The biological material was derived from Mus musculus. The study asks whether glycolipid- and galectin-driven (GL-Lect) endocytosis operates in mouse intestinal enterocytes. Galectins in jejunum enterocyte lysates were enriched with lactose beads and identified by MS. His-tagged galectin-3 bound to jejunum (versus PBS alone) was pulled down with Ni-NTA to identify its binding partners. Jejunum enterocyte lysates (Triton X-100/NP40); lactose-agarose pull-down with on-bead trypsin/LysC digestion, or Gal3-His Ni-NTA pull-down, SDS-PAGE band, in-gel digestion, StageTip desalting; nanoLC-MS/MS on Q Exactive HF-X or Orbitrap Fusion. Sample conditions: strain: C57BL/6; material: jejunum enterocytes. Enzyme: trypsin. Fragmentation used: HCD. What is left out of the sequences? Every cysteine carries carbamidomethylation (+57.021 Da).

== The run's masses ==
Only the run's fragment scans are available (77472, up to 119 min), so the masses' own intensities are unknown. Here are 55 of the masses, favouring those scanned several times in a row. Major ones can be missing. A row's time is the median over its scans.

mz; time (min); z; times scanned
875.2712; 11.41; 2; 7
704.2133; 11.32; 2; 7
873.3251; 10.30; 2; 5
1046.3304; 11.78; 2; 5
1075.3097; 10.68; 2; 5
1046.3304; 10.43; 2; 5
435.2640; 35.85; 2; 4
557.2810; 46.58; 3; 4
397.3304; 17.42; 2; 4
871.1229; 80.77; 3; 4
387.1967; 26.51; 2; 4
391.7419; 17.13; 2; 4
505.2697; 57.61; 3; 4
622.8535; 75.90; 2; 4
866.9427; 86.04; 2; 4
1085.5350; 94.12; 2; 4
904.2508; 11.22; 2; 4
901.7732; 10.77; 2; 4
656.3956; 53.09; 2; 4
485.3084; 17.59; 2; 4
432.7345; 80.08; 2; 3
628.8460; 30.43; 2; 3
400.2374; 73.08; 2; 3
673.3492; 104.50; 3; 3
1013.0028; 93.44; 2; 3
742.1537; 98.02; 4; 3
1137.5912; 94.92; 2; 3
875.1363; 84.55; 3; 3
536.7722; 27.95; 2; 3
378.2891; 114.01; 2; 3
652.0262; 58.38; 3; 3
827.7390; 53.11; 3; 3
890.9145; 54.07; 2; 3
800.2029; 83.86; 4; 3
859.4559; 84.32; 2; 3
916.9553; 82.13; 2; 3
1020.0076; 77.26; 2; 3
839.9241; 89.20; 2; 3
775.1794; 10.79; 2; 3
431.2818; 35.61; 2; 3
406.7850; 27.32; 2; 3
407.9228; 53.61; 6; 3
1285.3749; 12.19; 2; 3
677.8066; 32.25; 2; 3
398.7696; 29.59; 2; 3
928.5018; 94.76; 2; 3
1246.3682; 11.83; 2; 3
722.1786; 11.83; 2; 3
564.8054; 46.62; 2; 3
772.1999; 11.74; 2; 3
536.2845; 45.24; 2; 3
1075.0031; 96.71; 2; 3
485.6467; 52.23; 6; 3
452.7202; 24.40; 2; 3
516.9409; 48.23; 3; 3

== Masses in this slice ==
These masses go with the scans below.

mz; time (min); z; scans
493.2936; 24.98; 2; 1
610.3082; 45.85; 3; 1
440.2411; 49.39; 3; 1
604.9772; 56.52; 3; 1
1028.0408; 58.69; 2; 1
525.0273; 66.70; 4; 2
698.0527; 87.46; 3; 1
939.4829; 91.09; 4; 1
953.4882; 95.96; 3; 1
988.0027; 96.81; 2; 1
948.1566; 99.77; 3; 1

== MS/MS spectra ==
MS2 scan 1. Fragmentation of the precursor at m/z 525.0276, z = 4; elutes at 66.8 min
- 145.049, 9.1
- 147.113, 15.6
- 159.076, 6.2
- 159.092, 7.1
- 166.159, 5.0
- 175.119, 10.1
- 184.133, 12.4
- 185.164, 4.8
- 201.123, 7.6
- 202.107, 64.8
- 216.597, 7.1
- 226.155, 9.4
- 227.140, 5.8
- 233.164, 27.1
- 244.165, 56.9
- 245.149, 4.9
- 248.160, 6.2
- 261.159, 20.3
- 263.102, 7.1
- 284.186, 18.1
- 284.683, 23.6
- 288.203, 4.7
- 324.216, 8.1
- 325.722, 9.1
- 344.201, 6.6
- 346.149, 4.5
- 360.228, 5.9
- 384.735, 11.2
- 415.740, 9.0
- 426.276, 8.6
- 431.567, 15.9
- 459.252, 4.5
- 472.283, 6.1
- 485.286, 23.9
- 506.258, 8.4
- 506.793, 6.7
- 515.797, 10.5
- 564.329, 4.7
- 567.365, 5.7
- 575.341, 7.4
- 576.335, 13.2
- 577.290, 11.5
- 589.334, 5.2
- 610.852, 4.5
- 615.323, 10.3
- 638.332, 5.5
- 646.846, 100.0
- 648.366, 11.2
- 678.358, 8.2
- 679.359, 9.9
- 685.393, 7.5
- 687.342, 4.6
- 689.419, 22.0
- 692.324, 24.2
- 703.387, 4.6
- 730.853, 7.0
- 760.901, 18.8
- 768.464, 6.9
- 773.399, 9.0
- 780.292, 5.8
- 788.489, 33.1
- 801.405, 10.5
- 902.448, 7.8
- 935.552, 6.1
Ranking:
1. [Acetyl]-RQRPIHLSFDIDAFDPK: 60%
Peak annotations:
  147.113 y1
  244.165 y2
  506.258 y4
  692.324 y6
  415.740 b6^2
  472.283 b7^2
  515.797 b8^2
  344.201 b8^3
  589.334 b9^2
  646.846 b10^2
  431.567 b10^3
  703.387 b11^2
  760.901 b12^2
  226.155 y2-H2O
  227.140 y2-NH3
  506.793 b8-H2O^2
  638.332 b10-NH3^2

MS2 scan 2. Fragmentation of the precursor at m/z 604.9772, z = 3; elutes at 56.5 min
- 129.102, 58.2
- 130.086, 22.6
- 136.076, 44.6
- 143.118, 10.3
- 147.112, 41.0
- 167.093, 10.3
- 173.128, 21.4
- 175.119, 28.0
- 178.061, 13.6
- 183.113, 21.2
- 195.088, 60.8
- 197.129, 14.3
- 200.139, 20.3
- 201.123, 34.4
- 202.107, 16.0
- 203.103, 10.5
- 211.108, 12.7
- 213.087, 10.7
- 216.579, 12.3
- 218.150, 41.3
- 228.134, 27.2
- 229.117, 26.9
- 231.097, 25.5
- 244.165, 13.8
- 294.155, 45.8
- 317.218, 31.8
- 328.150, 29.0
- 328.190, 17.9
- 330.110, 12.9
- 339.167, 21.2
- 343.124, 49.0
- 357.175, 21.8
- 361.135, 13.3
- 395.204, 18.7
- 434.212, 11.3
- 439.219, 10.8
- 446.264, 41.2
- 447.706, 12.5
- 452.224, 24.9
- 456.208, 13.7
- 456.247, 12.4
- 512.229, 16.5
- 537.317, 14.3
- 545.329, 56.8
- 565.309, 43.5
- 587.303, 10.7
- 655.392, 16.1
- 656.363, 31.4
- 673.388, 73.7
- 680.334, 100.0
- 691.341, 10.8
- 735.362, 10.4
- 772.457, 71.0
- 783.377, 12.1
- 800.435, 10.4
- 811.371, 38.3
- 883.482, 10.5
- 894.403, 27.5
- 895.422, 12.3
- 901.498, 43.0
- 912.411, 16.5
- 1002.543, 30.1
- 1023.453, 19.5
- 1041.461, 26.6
Ranking:
1. GHVTGIDMTEVQVEVAK: 99%
Peak annotations:
  147.112 y1
  218.150 y2
  317.218 y3
  446.264 y4
  545.329 y5
  673.388 y6
  772.457 y7
  901.498 y8
  1002.543 y9
  195.088 b2
  294.155 b3
  395.204 b4
  452.224 b5
  565.309 b6
  680.334 b7
  811.371 b8
  1041.461 b10
  129.102 y1-H2O
  130.086 y1-NH3
  200.139 y2-H2O
  201.123 y2-NH3
  656.363 y6-NH3
  328.190 y6-H2O^2
  883.482 y8-H2O
  434.212 b5-H2O
  894.403 b9-H2O
  447.706 b9-H2O^2
  1023.453 b10-H2O
  512.229 b10-H2O^2
  167.093 a2
  537.317 a6
  783.377 a8
  203.103 int TE-CO
  213.087 int TE-H2O
  228.134 int VQ
  229.117 int ID
  231.097 int TE
  339.167 int EVQ-H2O
  357.175 int EVQ
  456.247 int EVQV

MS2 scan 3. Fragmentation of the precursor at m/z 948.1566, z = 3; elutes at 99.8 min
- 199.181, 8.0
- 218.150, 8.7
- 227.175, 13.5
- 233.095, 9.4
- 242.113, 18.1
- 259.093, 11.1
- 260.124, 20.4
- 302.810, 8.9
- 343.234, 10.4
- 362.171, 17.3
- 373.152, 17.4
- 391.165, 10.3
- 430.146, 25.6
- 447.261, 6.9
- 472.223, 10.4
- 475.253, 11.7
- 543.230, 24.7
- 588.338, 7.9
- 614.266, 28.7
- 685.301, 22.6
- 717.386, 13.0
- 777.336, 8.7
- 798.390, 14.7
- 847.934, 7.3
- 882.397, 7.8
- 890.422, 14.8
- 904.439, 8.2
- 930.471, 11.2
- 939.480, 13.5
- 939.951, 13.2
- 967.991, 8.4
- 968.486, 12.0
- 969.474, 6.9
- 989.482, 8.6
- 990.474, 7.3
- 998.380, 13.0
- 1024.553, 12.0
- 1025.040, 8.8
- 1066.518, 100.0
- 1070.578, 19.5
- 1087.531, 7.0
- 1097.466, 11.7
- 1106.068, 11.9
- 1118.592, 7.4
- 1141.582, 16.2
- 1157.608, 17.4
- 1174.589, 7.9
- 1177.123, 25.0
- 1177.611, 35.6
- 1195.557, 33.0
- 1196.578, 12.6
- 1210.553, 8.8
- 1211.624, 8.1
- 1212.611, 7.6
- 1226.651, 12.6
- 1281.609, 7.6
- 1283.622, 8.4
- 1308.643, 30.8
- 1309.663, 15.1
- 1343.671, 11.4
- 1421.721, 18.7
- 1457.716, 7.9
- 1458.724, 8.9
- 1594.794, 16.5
Ranking:
1. SATMVAAYLIQVHNWSPEEAIEAIAK: 99%
Peak annotations:
  218.150 y2
  1070.578 y10
  1157.608 y11
  1343.671 y12
  1457.716 y13
  1594.794 y14
  967.991 y17^2
  1024.553 y18^2
  1106.068 y19^2
  1141.582 y20^2
  1177.123 y21^2
  1226.651 y22^2
  260.124 b3
  391.165 b4
  242.113 b3-H2O
  373.152 b4-H2O
  472.223 b5-H2O
  1421.721 precursor^2
  968.486 y17^2 iso1
  1458.724 y13 iso1

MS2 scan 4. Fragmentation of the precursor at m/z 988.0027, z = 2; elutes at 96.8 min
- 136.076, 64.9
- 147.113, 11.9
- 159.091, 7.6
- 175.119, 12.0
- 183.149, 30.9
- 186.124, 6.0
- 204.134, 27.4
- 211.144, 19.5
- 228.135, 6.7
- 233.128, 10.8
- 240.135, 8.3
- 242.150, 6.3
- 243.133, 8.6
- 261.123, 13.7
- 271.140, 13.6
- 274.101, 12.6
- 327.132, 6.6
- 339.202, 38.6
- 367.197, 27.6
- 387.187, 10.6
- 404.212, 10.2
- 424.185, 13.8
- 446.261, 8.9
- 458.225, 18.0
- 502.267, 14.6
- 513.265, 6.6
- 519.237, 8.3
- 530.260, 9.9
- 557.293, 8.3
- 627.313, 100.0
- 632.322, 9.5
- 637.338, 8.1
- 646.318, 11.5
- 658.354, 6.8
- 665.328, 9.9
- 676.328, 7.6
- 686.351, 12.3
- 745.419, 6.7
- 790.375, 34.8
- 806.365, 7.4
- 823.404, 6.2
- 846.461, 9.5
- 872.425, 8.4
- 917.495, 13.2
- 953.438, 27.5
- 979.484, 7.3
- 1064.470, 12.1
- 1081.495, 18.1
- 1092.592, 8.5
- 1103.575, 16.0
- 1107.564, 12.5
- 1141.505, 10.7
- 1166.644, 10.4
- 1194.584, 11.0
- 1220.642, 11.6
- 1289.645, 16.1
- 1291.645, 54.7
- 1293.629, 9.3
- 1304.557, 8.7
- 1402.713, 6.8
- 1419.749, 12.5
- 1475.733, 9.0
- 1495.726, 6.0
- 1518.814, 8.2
Ranking:
1. KEELWWWATLLDAEGK: 99%
Peak annotations:
  147.113 y1
  204.134 y2
  404.212 y4
  519.237 y5
  632.322 y6
  745.419 y7
  846.461 y8
  917.495 y9
  1103.575 y10
  1289.645 y11
  1475.733 y12
  387.187 b3
  686.351 b5
  872.425 b6
  186.124 y2-H2O
  240.135 b2-H2O
  658.354 a5
  979.484 precursor-NH3^2
  159.091 Imm-W
Likely co-fragmented peptide: VGNIEYFGM[Oxidation]GGYYGFPLQYYPYYGK (3+), giving b3 271.140, y3 367.197, b5 513.265, y4 530.260, y5 627.313, b6 676.328, y6 790.375, b7 823.404, y7 953.438, y8 1081.495, b11 1141.505, y9 1194.584, b12 1304.557, y12 1495.726

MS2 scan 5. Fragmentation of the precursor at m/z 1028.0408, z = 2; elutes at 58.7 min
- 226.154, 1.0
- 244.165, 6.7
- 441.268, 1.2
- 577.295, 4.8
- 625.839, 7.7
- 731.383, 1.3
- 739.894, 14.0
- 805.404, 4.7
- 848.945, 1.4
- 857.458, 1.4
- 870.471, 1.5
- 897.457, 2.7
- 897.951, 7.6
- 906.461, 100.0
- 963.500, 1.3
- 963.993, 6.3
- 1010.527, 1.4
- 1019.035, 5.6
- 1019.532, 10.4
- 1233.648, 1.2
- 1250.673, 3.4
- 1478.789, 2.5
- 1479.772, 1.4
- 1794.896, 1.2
Ranking:
1. RQRPIHLSFDIDAFDPK: 90%
Peak annotations:
  244.165 y2
  577.295 y5
  805.404 y7
  441.268 b3
  1250.673 b10
  625.839 b10^2
  1478.789 b12
  739.894 b12^2
  848.945 b14^2
  906.461 b15^2
  226.154 y2-H2O
  1233.648 b10-NH3
  731.383 b12-NH3^2
  1794.896 b15-NH3
  897.457 b15-H2O^2
  897.951 b15-NH3^2
  1019.035 precursor-H2O^2
  1019.532 precursor-NH3^2

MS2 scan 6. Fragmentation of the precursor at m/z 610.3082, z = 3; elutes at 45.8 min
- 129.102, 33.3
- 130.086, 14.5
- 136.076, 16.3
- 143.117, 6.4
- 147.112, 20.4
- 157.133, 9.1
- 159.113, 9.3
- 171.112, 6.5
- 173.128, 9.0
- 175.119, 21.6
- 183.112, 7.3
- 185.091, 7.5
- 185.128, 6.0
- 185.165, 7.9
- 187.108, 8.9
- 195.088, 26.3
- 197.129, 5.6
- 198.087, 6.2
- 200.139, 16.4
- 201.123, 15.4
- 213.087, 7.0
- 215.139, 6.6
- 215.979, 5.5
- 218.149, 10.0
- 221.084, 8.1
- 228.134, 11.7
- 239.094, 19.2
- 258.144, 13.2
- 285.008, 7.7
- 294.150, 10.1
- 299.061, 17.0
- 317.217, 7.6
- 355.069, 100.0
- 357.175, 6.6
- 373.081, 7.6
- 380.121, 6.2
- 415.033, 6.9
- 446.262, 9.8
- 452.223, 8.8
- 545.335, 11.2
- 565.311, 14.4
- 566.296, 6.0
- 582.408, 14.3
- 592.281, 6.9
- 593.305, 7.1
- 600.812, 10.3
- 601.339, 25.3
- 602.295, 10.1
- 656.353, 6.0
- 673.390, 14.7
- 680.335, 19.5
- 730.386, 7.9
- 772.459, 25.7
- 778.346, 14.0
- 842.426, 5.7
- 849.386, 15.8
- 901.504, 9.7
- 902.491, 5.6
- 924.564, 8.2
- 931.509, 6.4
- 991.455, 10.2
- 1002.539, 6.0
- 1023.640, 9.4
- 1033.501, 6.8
Against scan 2, the neutral mass is about 15.99 Da heavier. The peaks in common include scan 2's y2, y3, y4, y5, y6, y7, y8 and y9.
Ranking:
1. GHVTGIDM[Oxidation]TEVQVEVAK: 99%
Peak annotations:
  147.112 y1
  218.149 y2
  317.217 y3
  159.113 y3^2
  446.262 y4
  545.335 y5
  673.390 y6
  772.459 y7
  901.504 y8
  1002.539 y9
  195.088 b2
  294.150 b3
  452.223 b5
  565.311 b6
  680.335 b7
  129.102 y1-H2O
  130.086 y1-NH3
  200.139 y2-H2O
  201.123 y2-NH3
  656.353 y6-NH3
  566.296 y10-H2O^2
  258.144 int VTG
  357.175 int EVQ

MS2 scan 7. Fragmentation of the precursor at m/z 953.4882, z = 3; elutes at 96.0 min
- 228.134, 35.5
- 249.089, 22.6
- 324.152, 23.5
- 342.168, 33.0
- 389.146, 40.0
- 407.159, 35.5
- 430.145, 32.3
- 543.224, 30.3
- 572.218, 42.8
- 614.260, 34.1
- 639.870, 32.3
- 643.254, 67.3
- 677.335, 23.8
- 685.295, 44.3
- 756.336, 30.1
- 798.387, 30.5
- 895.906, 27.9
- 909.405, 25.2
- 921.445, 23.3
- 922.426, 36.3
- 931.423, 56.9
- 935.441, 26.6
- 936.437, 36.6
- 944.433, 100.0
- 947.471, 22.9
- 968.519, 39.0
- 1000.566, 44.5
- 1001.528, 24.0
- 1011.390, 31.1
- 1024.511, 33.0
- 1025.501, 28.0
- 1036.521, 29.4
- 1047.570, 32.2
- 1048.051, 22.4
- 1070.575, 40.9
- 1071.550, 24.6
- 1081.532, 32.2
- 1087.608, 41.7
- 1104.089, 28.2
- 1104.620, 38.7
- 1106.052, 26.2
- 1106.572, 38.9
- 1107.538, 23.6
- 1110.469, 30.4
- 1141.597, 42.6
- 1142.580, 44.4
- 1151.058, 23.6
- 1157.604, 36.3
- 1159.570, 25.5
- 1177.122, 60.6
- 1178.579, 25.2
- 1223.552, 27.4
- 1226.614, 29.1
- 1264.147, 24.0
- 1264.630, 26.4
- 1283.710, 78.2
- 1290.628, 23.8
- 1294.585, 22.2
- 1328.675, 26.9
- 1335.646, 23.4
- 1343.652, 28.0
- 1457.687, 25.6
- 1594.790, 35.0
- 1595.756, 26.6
Relative to scan 3, this peptide measures about 15.99 Da heavier. Shared peaks include scan 3's y10, y11, y14, y20^2 and y21^2. Shifted by that mass: that scan's b4 to 407.159.
Ranking:
1. SATM[Oxidation]VAAYLIQVHNWSPEEAIEAIAK: 90%
Peak annotations:
  1070.575 y10
  1157.604 y11
  1594.790 y14
  1141.597 y20^2
  1177.122 y21^2
  407.159 b4
  1264.630 b23^2
  389.146 b4-H2O
  947.471 precursor-H2O^3

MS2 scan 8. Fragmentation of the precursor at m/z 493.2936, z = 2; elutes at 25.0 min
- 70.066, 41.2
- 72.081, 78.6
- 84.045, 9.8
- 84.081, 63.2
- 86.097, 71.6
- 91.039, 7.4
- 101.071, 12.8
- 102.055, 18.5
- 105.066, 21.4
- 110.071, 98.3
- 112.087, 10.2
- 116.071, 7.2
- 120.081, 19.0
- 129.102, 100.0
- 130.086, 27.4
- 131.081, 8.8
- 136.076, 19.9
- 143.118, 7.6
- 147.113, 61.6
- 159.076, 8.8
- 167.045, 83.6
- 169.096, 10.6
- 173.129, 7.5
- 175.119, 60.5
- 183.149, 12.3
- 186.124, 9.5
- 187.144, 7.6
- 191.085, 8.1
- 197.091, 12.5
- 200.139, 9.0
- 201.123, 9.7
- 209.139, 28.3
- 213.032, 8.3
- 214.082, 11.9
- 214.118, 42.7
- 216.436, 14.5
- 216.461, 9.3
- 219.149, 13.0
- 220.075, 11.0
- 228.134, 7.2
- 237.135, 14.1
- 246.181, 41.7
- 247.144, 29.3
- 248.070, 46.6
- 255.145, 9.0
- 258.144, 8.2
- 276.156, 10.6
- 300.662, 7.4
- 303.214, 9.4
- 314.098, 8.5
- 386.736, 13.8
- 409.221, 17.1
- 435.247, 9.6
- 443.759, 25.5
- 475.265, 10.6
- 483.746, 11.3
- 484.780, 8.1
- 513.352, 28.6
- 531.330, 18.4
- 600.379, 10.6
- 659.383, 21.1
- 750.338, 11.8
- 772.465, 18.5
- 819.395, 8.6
Ranking:
1. VNLQEVKR: 99%
Peak annotations:
  175.119 y1
  303.214 y2
  531.330 y4
  659.383 y5
  772.465 y6
  386.736 y6^2
  443.759 y7^2
  214.118 b2
  435.247 y7-NH3^2
  197.091 b2-NH3
  186.124 a2
  484.780 precursor-NH3^2
  72.081 Imm-V
  84.045 Imm-E-H2O
  84.081 Imm-K-NH3
  86.097 Imm-L/I
  101.071 Imm-Q
  102.055 Imm-E
  112.087 Imm-R-NH3

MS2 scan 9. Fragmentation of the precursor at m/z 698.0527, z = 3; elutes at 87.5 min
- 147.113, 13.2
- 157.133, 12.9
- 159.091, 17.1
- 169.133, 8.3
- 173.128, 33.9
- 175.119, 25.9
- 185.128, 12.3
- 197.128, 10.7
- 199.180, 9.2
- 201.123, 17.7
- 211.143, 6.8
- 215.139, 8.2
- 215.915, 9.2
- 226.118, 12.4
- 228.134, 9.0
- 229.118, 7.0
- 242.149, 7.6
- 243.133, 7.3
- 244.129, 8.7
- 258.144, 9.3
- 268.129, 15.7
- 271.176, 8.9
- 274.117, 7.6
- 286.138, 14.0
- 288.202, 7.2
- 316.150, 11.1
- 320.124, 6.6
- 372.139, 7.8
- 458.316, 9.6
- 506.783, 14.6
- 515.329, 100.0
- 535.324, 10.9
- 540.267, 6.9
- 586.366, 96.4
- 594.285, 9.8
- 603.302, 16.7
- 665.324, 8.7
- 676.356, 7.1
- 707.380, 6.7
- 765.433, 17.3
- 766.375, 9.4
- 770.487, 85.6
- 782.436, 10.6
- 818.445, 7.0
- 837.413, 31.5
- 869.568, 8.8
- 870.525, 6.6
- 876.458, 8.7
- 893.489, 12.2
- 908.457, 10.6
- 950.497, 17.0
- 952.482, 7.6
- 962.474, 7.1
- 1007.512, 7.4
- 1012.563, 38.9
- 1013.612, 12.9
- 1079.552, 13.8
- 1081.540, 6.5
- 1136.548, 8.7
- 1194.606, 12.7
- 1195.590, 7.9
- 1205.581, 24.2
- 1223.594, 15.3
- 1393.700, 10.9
Ranking:
1. DKPVYYALEGSVAIAGAVIR: 99%
Peak annotations:
  175.119 y1
  288.202 y2
  515.329 y5
  586.366 y6
  770.487 y8
  1013.612 y11
  244.129 b2
  766.375 b6
  837.413 b7
  950.497 b8
  540.267 b9^2
  1223.594 b11
  1393.700 b13
  271.176 y2-NH3
  818.445 y16-NH3^2
  226.118 b2-H2O
  1205.581 b11-H2O
  1195.590 a11
  157.133 int AL-CO
  169.133 int PV-CO
  185.128 int AL
  197.128 int PV
  215.139 int LE-CO
  228.134 int GAV
  242.149 int IAG
  243.133 int LE
  258.144 int SVA
  707.380 int PVYYAL
Likely co-fragmented peptide: SLDWQMVFLQK (2+), giving y1 147.113, b2 201.123, b3 316.150, y4 535.324, y6 765.433, y7 893.489

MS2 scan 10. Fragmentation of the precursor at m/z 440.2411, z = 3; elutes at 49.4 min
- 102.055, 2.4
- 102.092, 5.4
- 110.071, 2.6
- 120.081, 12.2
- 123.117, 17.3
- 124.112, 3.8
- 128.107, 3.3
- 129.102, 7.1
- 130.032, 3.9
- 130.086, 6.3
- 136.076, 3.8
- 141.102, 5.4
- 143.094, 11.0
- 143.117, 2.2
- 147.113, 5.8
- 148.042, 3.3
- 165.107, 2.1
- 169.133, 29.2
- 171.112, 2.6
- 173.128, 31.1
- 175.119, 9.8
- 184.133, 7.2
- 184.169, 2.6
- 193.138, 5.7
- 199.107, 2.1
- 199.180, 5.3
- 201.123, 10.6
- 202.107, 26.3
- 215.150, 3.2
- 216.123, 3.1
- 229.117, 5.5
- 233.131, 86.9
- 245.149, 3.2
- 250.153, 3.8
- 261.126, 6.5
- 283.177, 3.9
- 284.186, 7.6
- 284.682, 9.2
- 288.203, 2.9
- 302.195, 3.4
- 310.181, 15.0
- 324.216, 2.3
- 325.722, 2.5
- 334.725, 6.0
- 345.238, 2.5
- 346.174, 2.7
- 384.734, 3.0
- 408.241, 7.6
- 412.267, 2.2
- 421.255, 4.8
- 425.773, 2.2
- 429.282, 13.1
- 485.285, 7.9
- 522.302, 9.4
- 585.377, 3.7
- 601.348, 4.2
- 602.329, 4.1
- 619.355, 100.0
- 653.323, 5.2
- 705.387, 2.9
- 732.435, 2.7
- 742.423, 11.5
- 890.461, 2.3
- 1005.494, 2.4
Ranking:
1. SLLDANFEPGKK: 90%
Peak annotations:
  147.113 y1
  429.282 y4
  705.387 y6
  890.461 y8
  1005.494 y9
  201.123 b2
  129.102 y1-H2O
  130.086 y1-NH3
  173.128 a2
  102.055 Imm-E
  120.081 Imm-F

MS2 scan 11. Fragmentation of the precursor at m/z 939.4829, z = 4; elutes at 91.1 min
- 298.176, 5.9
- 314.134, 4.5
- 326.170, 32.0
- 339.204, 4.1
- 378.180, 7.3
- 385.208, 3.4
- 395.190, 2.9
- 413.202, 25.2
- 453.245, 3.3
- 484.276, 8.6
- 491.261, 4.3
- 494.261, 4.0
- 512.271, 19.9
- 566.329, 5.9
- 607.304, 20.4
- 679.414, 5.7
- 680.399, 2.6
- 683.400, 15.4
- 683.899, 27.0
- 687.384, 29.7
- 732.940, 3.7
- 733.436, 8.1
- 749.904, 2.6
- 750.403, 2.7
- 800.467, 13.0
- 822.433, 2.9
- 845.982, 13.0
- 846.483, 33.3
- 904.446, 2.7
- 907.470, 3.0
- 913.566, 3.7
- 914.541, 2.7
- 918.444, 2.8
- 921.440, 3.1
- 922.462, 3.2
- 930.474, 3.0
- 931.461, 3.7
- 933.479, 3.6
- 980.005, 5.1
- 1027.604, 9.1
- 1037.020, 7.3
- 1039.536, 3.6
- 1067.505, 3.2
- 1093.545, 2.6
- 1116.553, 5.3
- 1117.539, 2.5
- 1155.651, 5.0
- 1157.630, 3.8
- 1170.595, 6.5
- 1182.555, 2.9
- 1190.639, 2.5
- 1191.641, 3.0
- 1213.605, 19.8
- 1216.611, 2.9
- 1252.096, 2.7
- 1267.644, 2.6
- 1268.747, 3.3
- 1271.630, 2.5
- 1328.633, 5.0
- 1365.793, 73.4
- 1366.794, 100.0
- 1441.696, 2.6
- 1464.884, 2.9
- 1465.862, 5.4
Ranking:
1. HDIITLLGVGGHWVTTEENLQLDPPDSHCLFLK: 90%
Peak annotations:
  1116.553 y9
  1213.605 y10
  607.304 y10^2
  1328.633 y11
  1441.696 y12
  749.904 b14^2
  980.005 b18^2
  1037.020 b19^2
  1093.545 b20^2
  1271.630 b23^2
  750.403 b14^2 iso1
Likely co-fragmented peptide: VSPEVPLQNILPVICAK (2+), giving y3 378.180, b4 413.202, y4 491.261, b5 512.271, y6 687.384, y7 800.467, y10 1155.651, y12 1365.793

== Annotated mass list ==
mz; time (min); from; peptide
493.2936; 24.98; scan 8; VNLQEVKR
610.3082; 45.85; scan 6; GHVTGIDM[Oxidation]TEVQVEVAK
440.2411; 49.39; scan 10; SLLDANFEPGKK
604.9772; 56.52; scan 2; GHVTGIDMTEVQVEVAK
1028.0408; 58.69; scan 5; RQRPIHLSFDIDAFDPK
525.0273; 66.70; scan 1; [Acetyl]-RQRPIHLSFDIDAFDPK (uncertain)
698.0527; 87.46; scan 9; DKPVYYALEGSVAIAGAVIR
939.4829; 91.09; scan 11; HDIITLLGVGGHWVTTEENLQLDPPDSHCLFLK
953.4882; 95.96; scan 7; SATM[Oxidation]VAAYLIQVHNWSPEEAIEAIAK
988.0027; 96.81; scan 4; KEELWWWATLLDAEGK
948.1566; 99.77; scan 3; SATMVAAYLIQVHNWSPEEAIEAIAK